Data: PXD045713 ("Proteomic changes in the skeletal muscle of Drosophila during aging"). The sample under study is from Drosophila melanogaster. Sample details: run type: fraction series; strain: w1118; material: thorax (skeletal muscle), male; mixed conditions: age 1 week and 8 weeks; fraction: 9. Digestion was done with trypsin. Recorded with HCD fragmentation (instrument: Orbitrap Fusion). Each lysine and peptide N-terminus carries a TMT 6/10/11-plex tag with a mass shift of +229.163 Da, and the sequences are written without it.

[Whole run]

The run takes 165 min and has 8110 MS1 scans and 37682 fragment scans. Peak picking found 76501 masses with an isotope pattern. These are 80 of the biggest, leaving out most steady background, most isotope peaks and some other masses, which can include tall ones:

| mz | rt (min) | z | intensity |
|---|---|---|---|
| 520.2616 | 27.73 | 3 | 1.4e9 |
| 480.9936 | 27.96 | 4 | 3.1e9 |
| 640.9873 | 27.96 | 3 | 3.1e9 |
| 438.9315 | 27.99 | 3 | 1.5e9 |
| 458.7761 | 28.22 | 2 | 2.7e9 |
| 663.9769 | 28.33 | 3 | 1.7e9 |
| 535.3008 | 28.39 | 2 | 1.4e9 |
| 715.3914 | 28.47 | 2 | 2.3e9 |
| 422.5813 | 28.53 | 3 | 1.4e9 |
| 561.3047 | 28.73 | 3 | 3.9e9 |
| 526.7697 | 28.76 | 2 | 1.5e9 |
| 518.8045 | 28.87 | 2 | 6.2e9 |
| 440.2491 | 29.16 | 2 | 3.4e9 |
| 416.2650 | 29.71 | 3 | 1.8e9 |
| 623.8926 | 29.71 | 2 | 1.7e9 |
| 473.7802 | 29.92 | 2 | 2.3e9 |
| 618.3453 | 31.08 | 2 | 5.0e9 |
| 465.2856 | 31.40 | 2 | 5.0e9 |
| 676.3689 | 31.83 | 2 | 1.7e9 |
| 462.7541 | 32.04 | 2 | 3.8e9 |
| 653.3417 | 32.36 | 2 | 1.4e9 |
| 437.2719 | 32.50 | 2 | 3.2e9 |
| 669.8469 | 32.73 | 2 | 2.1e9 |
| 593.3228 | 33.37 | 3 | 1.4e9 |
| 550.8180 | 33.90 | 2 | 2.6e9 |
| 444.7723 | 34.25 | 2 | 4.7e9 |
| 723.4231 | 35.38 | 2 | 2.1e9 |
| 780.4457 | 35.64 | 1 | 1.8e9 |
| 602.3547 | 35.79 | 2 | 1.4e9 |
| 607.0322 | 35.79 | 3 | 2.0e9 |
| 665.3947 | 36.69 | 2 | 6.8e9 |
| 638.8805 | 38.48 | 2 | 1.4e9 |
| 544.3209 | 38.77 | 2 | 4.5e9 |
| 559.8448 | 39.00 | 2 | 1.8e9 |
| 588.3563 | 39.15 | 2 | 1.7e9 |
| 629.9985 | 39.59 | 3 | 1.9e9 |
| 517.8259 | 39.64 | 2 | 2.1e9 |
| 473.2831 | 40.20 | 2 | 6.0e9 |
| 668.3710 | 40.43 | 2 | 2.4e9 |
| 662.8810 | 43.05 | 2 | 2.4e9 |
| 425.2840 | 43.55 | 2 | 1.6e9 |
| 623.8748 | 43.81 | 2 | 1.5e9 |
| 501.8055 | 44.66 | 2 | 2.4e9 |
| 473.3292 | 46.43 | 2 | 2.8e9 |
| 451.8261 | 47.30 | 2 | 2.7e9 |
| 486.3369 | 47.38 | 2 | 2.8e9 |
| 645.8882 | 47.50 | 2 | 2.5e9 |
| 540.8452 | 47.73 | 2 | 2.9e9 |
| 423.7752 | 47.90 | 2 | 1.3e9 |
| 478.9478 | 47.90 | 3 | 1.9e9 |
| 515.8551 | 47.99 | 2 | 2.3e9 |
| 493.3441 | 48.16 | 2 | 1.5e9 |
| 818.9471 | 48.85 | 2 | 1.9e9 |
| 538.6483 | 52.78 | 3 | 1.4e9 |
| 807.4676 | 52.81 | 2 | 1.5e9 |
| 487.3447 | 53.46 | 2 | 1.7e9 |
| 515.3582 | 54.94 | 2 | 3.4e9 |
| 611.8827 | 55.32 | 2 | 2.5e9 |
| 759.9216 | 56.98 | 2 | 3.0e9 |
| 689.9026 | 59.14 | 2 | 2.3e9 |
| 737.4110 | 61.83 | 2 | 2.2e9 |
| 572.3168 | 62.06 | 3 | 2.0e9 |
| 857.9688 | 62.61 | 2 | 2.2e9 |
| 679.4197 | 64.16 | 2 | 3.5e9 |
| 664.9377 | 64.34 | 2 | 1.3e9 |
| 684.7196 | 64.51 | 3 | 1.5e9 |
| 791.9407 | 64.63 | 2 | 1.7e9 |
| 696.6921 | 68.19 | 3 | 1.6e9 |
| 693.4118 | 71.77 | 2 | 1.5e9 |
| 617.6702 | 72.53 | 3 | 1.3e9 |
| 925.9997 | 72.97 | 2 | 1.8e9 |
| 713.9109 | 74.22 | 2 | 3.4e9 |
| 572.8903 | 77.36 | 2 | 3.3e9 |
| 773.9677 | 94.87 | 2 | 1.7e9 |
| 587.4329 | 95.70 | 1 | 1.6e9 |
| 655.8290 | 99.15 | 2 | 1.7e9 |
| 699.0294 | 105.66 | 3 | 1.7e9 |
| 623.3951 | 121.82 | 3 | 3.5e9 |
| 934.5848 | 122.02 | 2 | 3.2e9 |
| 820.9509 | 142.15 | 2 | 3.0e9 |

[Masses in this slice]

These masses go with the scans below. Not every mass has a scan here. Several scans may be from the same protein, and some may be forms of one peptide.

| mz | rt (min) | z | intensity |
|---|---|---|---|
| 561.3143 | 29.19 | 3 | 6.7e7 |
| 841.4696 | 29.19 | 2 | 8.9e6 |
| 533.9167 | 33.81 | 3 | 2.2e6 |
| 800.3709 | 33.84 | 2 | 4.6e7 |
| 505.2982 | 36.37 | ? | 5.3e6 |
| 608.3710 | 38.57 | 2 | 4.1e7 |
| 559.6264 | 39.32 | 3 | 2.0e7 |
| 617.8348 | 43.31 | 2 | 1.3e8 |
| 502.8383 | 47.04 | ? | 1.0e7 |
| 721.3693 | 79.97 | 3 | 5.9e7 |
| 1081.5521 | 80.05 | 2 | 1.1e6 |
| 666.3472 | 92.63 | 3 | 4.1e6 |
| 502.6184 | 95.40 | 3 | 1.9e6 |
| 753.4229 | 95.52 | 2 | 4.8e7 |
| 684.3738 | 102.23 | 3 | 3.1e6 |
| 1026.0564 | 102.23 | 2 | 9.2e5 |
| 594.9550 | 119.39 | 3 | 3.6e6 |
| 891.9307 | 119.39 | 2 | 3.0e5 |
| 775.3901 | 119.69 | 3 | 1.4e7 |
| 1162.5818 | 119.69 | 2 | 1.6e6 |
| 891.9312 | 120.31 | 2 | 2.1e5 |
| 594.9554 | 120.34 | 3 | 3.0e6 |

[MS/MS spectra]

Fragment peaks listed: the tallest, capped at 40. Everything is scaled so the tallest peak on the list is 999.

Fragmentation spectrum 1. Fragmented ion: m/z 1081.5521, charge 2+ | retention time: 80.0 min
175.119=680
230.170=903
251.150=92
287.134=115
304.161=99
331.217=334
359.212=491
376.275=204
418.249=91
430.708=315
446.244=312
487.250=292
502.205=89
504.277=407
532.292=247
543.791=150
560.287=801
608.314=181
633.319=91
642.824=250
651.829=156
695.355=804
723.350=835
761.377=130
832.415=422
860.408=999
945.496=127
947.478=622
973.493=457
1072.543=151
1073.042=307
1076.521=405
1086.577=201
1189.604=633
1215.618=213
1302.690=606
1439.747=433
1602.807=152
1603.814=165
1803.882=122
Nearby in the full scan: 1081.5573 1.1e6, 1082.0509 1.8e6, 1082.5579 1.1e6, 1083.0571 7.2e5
Fragment annotation: y1 +R 175.119, y2 +E 304.161, y4 +SL 504.277, y5 +E 633.319, y6 +Q 761.377, y8 +SV 947.478, y9 +E 1076.521, y10 +L 1189.604, y11 +L 1302.690, y12 +H 1439.747, y13 +Y 1602.807, y15 +SN 1803.882, b1 +E 359.212, b2 +S 446.244, b3 +N 560.287, b4 +Y 723.350, b5 +H 860.408, b6 +L 973.493, b7 +L 1086.577, b8 +E 1215.618, b8++ 608.314, b9++ +S 651.829, y2-NH3 287.134, y4-NH3 487.250, b9-H2O++ 642.824, a1 331.217, a2 418.249, a3 532.292, a4 695.355, a5 832.415, a6 945.496, prec-H2O++ 1072.543, prec-NH3++ 1073.042, internal-HL 251.150, internal-SNYH 502.205, cleaved tag 230.170, y13 isotope 1603.814
Peptide matches:
#1 ESNYHLLESVQESLER | 0.99
From: Isoform C of Glutamate dehydrogenase, mitochondrial (Gdh, P54385-2)

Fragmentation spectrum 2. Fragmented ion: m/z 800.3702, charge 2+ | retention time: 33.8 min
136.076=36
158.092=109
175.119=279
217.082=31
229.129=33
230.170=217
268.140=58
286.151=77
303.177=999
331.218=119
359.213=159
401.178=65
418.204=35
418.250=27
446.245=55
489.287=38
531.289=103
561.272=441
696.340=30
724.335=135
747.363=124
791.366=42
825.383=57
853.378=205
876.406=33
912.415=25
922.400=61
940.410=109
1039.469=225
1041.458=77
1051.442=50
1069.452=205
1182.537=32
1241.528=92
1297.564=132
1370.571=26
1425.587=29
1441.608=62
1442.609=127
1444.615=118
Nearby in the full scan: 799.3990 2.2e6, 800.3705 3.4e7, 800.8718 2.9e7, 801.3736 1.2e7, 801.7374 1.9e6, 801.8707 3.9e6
Fragment annotation: y1 +R 175.119, y3 +GA 303.177, y4 +D 418.204, y5 +I 531.289, y7 +SE 747.363, y8 +E 876.406, y9 +Y 1039.469, y11 +SD 1241.528, b1 +E 359.213, b2 +S 446.245, b3 +D 561.272, b4 +Y 724.335, b5 +E 853.378, b6 +S 940.410, b7 +E 1069.452, b8 +I 1182.537, b9 +D 1297.564, y1-NH3 158.092, y2-NH3 229.129, y3-NH3 286.151, y4-NH3 401.178, b6-H2O 922.400, b7-H2O 1051.442, a1 331.218, a2 418.250, a4 696.340, a5 825.383, a6 912.415, a7 1041.458, prec-H2O++ 791.366, internal-ES 217.082, imm. Y 136.076, cleaved tag 230.170
Peptide matches:
#1 ESDYESEIDGAR | 0.99
From: Zormin, isoform J (zormin, M9PBJ1)

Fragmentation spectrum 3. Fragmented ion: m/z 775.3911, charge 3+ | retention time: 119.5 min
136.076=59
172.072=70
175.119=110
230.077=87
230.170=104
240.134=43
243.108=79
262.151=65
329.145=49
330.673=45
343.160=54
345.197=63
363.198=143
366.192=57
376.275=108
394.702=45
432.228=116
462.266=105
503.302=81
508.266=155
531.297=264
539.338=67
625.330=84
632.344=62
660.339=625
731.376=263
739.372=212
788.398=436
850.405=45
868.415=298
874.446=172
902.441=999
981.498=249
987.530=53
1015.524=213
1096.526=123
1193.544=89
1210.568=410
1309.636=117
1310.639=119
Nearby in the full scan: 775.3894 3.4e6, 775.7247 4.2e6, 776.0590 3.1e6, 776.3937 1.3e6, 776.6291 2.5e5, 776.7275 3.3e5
Fragment annotation: y1 +R 175.119, y2 +S 262.151, y3 +T 363.198, y4 +V 462.266, y5 +Y 625.330, y6 +N 739.372, y7 +E 868.415, y8 +I 981.498, y9 +D 1096.526, y10 +N 1210.568, y11 +V 1309.636, b1 +D 345.197, b2 +S 432.228, b3 +V 531.297, b4 +E 660.339, b5 +A 731.376, b6 +G 788.398, b7 +N 902.441, b8 +L 1015.524, y7-H2O 850.405, y10-NH3 1193.544, a3 503.302, a4 632.344, a7 874.446, a8 987.530, internal-GN 172.072, internal-ND 230.077, internal-AGN 243.108, internal-VND 329.145, internal-NDI 343.160, imm. Y 136.076, cleaved tag 230.170, y11 isotope 1310.639
Peptide matches:
#1 DSVEAGNLVNDIENYVTSR | 0.99
From: Zormin, isoform J (zormin, M9PBJ1)

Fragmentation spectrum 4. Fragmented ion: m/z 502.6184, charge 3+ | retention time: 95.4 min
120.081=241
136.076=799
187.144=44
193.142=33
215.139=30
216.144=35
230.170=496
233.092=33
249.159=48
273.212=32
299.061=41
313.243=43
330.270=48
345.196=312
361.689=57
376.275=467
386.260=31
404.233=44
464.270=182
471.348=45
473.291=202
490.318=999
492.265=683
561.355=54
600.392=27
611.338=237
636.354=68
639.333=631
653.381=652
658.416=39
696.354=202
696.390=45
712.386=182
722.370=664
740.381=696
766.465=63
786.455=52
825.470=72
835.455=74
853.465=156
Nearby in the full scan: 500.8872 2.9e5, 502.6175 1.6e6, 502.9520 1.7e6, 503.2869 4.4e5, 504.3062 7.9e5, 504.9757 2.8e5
Fragment annotation: y1 +K 376.275, y2 +N 490.318, y3 +Y 653.381, y4 +L 766.465, b1 +D 345.196, b2 +F 492.265, b3 +F 639.333, b4 +T 740.381, b5 +L 853.465, y2-NH3 473.291, y3-NH3 636.354, b4-H2O 722.370, b5-H2O 835.455, a2 464.270, a3 611.338, a4 712.386, a5 825.470, internal-TL-CO 187.144, internal-TL 215.139, imm. F 120.081, imm. Y 136.076, cleaved tag 230.170
Peptide matches:
#1 DFFTLYNK | 0.99
From: Mitochondrial import inner membrane translocase subunit Tim10B (Tim9b, Q9Y0V3)

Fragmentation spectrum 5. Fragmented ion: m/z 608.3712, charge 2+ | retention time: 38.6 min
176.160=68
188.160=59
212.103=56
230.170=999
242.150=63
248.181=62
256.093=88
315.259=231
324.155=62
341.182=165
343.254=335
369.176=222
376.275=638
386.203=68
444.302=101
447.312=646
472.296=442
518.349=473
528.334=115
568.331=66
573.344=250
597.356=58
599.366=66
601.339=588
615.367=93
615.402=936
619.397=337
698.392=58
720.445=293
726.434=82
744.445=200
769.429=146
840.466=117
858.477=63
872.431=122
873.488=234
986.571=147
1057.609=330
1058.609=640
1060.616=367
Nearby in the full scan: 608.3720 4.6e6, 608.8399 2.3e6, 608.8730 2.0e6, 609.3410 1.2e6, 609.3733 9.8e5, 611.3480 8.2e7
Fragment annotation: y1 +K 376.275, y2 +A 447.312, y3 +A 518.349, y4 +P 615.402, y5 +E 744.445, y6 +E 873.488, b1 +L 343.254, b2 +E 472.296, b3 +E 601.339, b4 +P 698.392, b5 +A 769.429, b6 +A 840.466, y5-H2O 726.434, a1 315.259, a2 444.302, a3 573.344, prec-H2O++ 599.366, internal-EPAA 369.176, cleaved tag 230.170
Peptide matches:
#1 LEEPAAK | 0.50
#2 IEEPAAK | 0.50
From: Rho GTPase-activating protein 92B (RhoGAP92B, Q9VDS5)

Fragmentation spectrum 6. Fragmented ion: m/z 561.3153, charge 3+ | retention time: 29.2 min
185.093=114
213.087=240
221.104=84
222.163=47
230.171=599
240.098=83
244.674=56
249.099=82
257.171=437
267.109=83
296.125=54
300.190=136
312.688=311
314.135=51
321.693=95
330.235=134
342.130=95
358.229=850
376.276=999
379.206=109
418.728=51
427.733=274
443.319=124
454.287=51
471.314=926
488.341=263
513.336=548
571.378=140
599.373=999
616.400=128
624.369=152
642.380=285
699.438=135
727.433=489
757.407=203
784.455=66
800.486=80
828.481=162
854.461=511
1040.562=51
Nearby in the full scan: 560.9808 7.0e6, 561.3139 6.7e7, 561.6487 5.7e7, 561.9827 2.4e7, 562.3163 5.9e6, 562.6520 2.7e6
Fragment annotation: y1 +K 376.276, y2 +H 513.336, y2++ 257.171, y3 +E 642.380, y3++ 321.693, y4 +D 757.407, y4++ 379.206, y5 +P 854.461, y5++ 427.733, b1 +Q 358.229, b2 +L 471.314, b3 +Q 599.373, b4 +Q 727.433, b5 +T 828.481, b7 +PD 1040.562, y3-H2O 624.369, y3-H2O++ 312.688, y5-H2O++ 418.728, b2-NH3 454.287, a1 330.235, a2 443.319, a3 571.378, a4 699.438, a5 800.486, internal-PD-CO 185.093, internal-PD 213.087, internal-EH-H2O 249.099, internal-EH 267.109, internal-TPD-H2O 296.125, internal-TPD 314.135, internal-PDE 342.130, cleaved tag 230.171
Peptide matches:
#1 QLQQTPDEHK | 0.99
From: Zormin, isoform J (zormin, M9PBJ1)

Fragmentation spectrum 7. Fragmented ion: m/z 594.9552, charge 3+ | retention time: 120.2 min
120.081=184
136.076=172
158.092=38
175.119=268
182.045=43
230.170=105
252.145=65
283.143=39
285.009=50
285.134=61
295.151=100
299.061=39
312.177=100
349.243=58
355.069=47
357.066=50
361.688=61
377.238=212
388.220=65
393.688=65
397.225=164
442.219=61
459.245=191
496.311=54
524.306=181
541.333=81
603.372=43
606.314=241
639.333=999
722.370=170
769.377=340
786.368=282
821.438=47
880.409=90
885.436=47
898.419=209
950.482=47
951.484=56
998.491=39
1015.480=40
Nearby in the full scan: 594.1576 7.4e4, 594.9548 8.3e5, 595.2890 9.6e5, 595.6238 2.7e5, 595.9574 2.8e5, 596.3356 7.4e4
Fragment annotation: y1 +R 175.119, y2 +H 312.177, y3 +F 459.245, y4 +F 606.314, y5 +Y 769.377, y6 +E 898.419, b1 +F 377.238, b2 +F 524.306, b3 +D 639.333, b4 +M(ox) 786.368, b5 +V 885.436, y1-NH3 158.092, y2-NH3 295.151, y3-NH3 442.219, y6-H2O 880.409, b4-CH4SO 722.370, b5-CH4SO 821.438, b6-CH4SO 950.482, a1 349.243, a2 496.311, internal-FH 285.134, imm. F 120.081, imm. Y 136.076, cleaved tag 230.170, b6-CH4SO isotope 951.484
Peptide matches:
#1 FFDM(ox)VEYFFHR | 0.99
From: Isoform C of Glutamate dehydrogenase, mitochondrial (Gdh, P54385-2) (or a close relative)

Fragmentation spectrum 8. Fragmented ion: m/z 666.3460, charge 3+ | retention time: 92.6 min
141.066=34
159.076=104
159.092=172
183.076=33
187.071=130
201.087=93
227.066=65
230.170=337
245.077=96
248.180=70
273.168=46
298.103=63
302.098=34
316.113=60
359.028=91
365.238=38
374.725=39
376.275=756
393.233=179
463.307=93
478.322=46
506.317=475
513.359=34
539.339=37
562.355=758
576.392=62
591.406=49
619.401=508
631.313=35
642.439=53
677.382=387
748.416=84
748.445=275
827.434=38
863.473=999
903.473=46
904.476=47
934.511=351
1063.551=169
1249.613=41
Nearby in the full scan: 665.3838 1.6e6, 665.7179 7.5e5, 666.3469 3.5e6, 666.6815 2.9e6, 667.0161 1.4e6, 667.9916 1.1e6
Fragment annotation: y1 +K 376.275, y2 +W 562.355, y3 +D 677.382, y4 +A 748.416, b1 +Y 393.233, b2 +L 506.317, b3 +I 619.401, b4 +E 748.445, b5 +D 863.473, b6 +A 934.511, b7 +E 1063.551, b9 +AD 1249.613, y2-NH3++ 273.168, a1 365.238, a2 478.322, a3 591.406, internal-DA-CO 159.076, internal-AE-H2O 183.076, internal-DA 187.071, internal-AE 201.087, internal-ED-H2O 227.066, internal-ED 245.077, internal-EDA-H2O 298.103, internal-DAD 302.098, internal-EDA 316.113, imm. W 159.092, cleaved tag 230.170
Peptide matches:
#1 YLIEDAEADADWK | 0.99
From: Inositol polyphosphate 1-phosphatase (Ipp, O76455)

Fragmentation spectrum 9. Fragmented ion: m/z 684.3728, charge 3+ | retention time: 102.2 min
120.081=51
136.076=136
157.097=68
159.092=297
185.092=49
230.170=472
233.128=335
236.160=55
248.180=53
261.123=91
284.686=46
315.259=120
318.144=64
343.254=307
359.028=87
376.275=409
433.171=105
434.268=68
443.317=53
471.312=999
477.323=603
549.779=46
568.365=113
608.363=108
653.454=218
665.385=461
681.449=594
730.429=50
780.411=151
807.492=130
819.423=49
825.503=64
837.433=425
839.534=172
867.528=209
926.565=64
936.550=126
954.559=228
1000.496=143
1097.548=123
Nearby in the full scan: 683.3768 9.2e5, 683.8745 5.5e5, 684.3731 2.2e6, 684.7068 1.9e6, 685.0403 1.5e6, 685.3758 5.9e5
Fragment annotation: y1 +K 376.275, y2 +T 477.323, y3 +M 608.363, y4 +G 665.385, y5 +D 780.411, y6 +G 837.433, y7 +Y 1000.496, y8 +P 1097.548, b1 +I 343.254, b2 +Q 471.312, b3 +P 568.365, b4 +L 681.449, b5 +W 867.528, b6 +S 954.559, y6-H2O 819.423, b6-H2O 936.550, a1 315.259, a2 443.317, a4 653.454, a5 839.534, a6 926.565, internal-SP-CO 157.097, internal-SP 185.092, internal-PY-CO 233.128, internal-PY 261.123, internal-PYG 318.144, internal-PYGD 433.171, imm. Y 136.076, imm. W 159.092, cleaved tag 230.170
Peptide matches:
#1 IQPLWSPYGDGMTK | 0.99
From: Zormin, isoform J (zormin, M9PBJ1)

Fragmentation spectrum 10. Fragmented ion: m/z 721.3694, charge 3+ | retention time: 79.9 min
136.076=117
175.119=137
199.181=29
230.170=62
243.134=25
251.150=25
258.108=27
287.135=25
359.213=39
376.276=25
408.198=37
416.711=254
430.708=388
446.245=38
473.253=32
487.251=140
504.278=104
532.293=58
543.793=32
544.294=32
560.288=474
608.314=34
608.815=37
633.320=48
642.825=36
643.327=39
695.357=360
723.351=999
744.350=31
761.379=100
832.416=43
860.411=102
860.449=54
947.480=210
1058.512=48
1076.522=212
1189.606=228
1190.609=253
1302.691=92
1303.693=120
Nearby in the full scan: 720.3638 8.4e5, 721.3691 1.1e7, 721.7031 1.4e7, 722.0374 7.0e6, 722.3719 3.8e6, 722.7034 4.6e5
Same neutral mass as scan 1, in a different charge state and at about the same time. Shared peaks include that scan's y1, y4, y5, y6, y8, y9, y10 and y11.
Fragment annotation: y1 +R 175.119, y4 +SLE 504.278, y5 +E 633.320, y6 +Q 761.379, y7 +V 860.449, y8 +S 947.480, y9 +E 1076.522, y10 +L 1189.606, y11 +L 1302.691, b1 +E 359.213, b2 +S 446.245, b3 +N 560.288, b4 +Y 723.351, b5 +H 860.411, b5++ 430.708, b6++ +L 487.251, b7++ +L 543.793, b8++ +E 608.314, y2-NH3 287.135, y6-NH3 744.350, y9-H2O 1058.512, b9-H2O++ 642.825, a3 532.293, a4 695.357, a5 832.416, internal-LE 243.134, internal-HL 251.150, internal-QE 258.108, imm. Y 136.076, cleaved tag 230.170, b7++ isotope 544.294, b8++ isotope 608.815, b9-H2O++ isotope 643.327, y10 isotope 1190.609, y11 isotope 1303.693
Peptide matches:
#1 ESNYHLLESVQESLER | 0.99
From: Isoform C of Glutamate dehydrogenase, mitochondrial (Gdh, P54385-2)

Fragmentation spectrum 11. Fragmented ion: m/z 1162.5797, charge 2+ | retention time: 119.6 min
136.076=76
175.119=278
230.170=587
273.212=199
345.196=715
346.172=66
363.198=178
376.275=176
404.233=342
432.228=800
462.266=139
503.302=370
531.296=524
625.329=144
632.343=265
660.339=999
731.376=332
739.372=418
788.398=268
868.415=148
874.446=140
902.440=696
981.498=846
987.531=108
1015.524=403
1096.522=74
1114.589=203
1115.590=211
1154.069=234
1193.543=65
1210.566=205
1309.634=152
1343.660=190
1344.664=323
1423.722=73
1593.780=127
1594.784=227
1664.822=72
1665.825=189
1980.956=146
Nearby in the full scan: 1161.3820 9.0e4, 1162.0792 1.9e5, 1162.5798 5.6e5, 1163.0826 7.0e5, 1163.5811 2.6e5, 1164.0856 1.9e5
Same neutral mass as scan 3, in a different charge state and at about the same time. The peaks in common include scan 3's y4, y5, y6, y7, y8, y9, y10 and y11.
Fragment annotation: y1 +R 175.119, y3 +TS 363.198, y4 +V 462.266, y5 +Y 625.329, y6 +N 739.372, y7 +E 868.415, y8 +I 981.498, y9 +D 1096.522, y10 +N 1210.566, y11 +V 1309.634, y14 +GNL 1593.780, y15 +A 1664.822, b1 +D 345.196, b2 +S 432.228, b3 +V 531.296, b4 +E 660.339, b5 +A 731.376, b6 +G 788.398, b7 +N 902.440, b8 +L 1015.524, b9 +V 1114.589, b11 +ND 1343.660, y3-NH3 346.172, y10-NH3 1193.543, a2 404.233, a3 503.302, a4 632.343, a7 874.446, a8 987.531, prec-NH3++ 1154.069, imm. Y 136.076, cleaved tag 230.170, b9 isotope 1115.590, y14 isotope 1594.784
Peptide matches:
#1 DSVEAGNLVNDIENYVTSR | 0.99
From: Zormin, isoform J (zormin, M9PBJ1)

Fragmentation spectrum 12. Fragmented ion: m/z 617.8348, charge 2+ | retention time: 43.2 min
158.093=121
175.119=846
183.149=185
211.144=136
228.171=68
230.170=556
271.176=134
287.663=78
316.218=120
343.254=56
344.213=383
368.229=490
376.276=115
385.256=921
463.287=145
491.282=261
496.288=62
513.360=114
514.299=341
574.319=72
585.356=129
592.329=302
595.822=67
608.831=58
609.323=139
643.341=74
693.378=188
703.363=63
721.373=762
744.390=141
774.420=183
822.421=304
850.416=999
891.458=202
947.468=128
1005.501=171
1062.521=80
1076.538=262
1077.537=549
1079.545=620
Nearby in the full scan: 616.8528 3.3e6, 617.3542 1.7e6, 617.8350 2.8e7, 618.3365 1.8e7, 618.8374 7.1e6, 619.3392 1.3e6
Fragment annotation: y1 +R 175.119, y3 +PL 385.256, y4 +E 514.299, y5 +E 643.341, y6 +T 744.390, y7 +F 891.458, b1 +N 344.213, b2 +F 491.282, b3 +T 592.329, b4 +E 721.373, b5 +E 850.416, b6 +P 947.468, y1-NH3 158.093, y2-NH3 271.176, y3-NH3 368.229, y4-H2O 496.288, b3-H2O 574.319, b4-H2O 703.363, a1 316.218, a2 463.287, a4 693.378, a5 822.421, prec-H2O++ 608.831, prec-NH3++ 609.323, internal-PL-CO 183.149, internal-PL 211.144, cleaved tag 230.170
Peptide matches:
#1 NFTEEPLR | 0.99
From: Zormin, isoform J (zormin, M9PBJ1)

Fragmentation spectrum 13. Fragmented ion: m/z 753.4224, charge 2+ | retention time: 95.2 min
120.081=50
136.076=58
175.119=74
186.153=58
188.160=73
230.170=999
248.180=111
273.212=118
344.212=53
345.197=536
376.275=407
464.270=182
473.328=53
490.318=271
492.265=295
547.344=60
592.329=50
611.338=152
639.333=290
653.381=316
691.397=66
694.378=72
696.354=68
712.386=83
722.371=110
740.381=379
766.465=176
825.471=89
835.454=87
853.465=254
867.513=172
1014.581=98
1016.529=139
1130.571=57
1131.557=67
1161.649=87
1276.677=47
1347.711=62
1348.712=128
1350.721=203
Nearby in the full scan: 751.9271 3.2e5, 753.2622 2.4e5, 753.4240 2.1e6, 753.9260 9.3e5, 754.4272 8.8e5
The same neutral mass as scan 4, at another charge and at about the same time. Recurring here: scan 4's b2, b3, b4, b5, y1, y2, y3 and y4.
Fragment annotation: y1 +K 376.275, y2 +N 490.318, y3 +Y 653.381, y4 +L 766.465, y5 +T 867.513, y6 +F 1014.581, y7 +F 1161.649, b1 +D 345.197, b2 +F 492.265, b3 +F 639.333, b4 +T 740.381, b5 +L 853.465, b6 +Y 1016.529, b7 +N 1130.571, b4-H2O 722.371, b5-H2O 835.454, a2 464.270, a3 611.338, a4 712.386, a5 825.471, imm. F 120.081, imm. Y 136.076, cleaved tag 230.170
Peptide matches:
#1 DFFTLYNK | 0.99
From: Mitochondrial import inner membrane translocase subunit Tim10B (Tim9b, Q9Y0V3)

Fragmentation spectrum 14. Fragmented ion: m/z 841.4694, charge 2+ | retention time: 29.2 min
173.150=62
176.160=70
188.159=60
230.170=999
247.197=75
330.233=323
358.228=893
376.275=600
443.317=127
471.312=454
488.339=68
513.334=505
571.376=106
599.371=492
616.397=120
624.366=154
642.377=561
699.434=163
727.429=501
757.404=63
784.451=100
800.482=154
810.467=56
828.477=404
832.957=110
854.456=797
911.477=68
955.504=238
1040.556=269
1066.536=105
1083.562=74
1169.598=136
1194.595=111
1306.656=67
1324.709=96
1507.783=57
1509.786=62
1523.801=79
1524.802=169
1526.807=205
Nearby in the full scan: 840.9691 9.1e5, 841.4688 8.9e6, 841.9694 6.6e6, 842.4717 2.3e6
Same neutral mass as scan 6, at another charge and at about the same time. Recurring here: scan 6's b4, b5, b7, y1, y2, y3, y4 and y5.
Fragment annotation: y1 +K 376.275, y2 +H 513.334, y3 +E 642.377, y4 +D 757.404, y5 +P 854.456, y6 +T 955.504, y7 +Q 1083.562, y9 +LQ 1324.709, b1 +Q 358.228, b2 +L 471.312, b3 +Q 599.371, b4 +Q 727.429, b5 +T 828.477, b7 +PD 1040.556, b8 +E 1169.598, b9 +H 1306.656, y3-H2O 624.366, y7-NH3 1066.536, y8-NH3 1194.595, b5-H2O 810.467, a1 330.233, a2 443.317, a3 571.376, a4 699.434, a5 800.482, prec-NH3++ 832.957, cleaved tag 230.170
Peptide matches:
#1 QLQQTPDEHK | 0.99
From: Zormin, isoform J (zormin, M9PBJ1)

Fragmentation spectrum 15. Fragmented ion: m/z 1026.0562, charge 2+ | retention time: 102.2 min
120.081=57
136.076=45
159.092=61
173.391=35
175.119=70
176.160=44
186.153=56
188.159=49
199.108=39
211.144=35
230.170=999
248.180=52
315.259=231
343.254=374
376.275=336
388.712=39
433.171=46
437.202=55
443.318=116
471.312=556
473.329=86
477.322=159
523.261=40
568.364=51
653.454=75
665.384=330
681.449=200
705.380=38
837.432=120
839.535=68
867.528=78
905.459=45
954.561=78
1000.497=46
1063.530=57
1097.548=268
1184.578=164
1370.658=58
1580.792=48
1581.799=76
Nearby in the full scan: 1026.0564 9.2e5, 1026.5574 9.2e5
The same neutral mass as scan 9, at another charge and at about the same time. Recurring here: scan 9's b5, b6, y1, y2, y4, y6, y7 and y8.
Fragment annotation: y1 +K 376.275, y2 +T 477.322, y4 +GM 665.384, y6 +GD 837.432, y7 +Y 1000.497, y8 +P 1097.548, y9 +S 1184.578, y10 +W 1370.658, y12 +PL 1580.792, b1 +I 343.254, b2 +Q 471.312, b3 +P 568.364, b4 +L 681.449, b5 +W 867.528, b6 +S 954.561, a1 315.259, a2 443.318, a4 653.454, a5 839.535, internal-PL 211.144, internal-PYGD 433.171, imm. Y 136.076, imm. W 159.092, cleaved tag 230.170, y12 isotope 1581.799
Peptide matches:
#1 IQPLWSPYGDGMTK | 0.99
From: Zormin, isoform J (zormin, M9PBJ1)

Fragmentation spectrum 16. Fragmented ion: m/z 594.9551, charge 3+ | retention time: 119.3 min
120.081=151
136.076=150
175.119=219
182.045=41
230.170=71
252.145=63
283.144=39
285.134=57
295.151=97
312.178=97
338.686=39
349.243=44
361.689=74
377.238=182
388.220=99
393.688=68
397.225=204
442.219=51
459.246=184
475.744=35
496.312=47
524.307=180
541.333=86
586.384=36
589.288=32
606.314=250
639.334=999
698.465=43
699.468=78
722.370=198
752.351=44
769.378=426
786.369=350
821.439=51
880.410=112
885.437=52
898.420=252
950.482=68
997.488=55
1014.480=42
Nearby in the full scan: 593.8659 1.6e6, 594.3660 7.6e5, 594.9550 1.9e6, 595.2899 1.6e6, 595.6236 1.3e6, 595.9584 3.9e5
The same precursor as scan 7. Recurring here: scan 7's b4, b5, y1, y2, y3, y4, y5 and y6.
Fragment annotation: y1 +R 175.119, y2 +H 312.178, y3 +F 459.246, y4 +F 606.314, y5 +Y 769.378, y6 +E 898.420, y7 +V 997.488, b1 +F 377.238, b2 +F 524.307, b3 +D 639.334, b4 +M(ox) 786.369, b5 +V 885.437, b6 +E 1014.480, y2-NH3 295.151, y3-NH3 442.219, y5-NH3 752.351, y6-H2O 880.410, b4-CH4SO 722.370, b5-CH4SO 821.439, b6-CH4SO 950.482, a1 349.243, a2 496.312, internal-FH 285.134, imm. F 120.081, imm. Y 136.076, cleaved tag 230.170
Peptide matches:
#1 FFDM(ox)VEYFFHR | 0.99
From: Isoform C of Glutamate dehydrogenase, mitochondrial (Gdh, P54385-2) (or a close relative)

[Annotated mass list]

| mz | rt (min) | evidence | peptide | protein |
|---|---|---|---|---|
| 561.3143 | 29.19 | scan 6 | QLQQTPDEHK | zormin |
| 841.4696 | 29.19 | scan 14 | QLQQTPDEHK | zormin |
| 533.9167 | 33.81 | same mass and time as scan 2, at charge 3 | ESDYESEIDGAR | zormin |
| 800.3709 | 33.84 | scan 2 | ESDYESEIDGAR | zormin |
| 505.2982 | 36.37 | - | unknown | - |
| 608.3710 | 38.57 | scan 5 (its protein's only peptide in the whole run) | LEEPAAK (I or L uncertain) | RhoGAP92B (rests on one peptide) |
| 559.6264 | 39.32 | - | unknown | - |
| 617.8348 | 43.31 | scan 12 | NFTEEPLR | zormin |
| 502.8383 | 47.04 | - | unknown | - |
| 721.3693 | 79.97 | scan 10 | ESNYHLLESVQESLER | Gdh |
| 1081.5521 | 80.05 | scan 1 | ESNYHLLESVQESLER | Gdh |
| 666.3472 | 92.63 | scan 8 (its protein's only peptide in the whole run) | YLIEDAEADADWK | Ipp (rests on one peptide) |
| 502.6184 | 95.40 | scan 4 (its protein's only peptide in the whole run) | DFFTLYNK | Tim9b (rests on one peptide) |
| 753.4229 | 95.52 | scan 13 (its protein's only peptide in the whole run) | DFFTLYNK | Tim9b (rests on one peptide) |
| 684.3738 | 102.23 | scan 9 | IQPLWSPYGDGMTK | zormin |
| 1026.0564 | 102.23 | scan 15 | IQPLWSPYGDGMTK | zormin |
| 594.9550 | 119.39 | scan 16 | FFDM(ox)VEYFFHR | Gdh (or a close relative) |
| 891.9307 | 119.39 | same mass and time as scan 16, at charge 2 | FFDM(ox)VEYFFHR | Gdh (or a close relative) |
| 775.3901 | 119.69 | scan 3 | DSVEAGNLVNDIENYVTSR | zormin |
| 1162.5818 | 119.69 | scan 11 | DSVEAGNLVNDIENYVTSR | zormin |
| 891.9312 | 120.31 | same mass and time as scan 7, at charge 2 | FFDM(ox)VEYFFHR | Gdh (or a close relative) |
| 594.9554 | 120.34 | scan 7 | FFDM(ox)VEYFFHR | Gdh (or a close relative) |

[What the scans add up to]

- Scans 1, 7, 10 and 16: 2 peptides of Isoform C of Glutamate dehydrogenase, mitochondrial (Gdh, P54385-2). These scans cover residues 57-67 and 453-468 of its 549 residues. 1 of the peptides could also come from a close relative.
- Scans 2, 3, 6, 9, 11, 12, 14 and 15: 5 peptides of Zormin, isoform J (zormin, M9PBJ1). These scans cover residues 484-491, 668-677, 1130-1148 and 3206-3231 of its 3664 residues.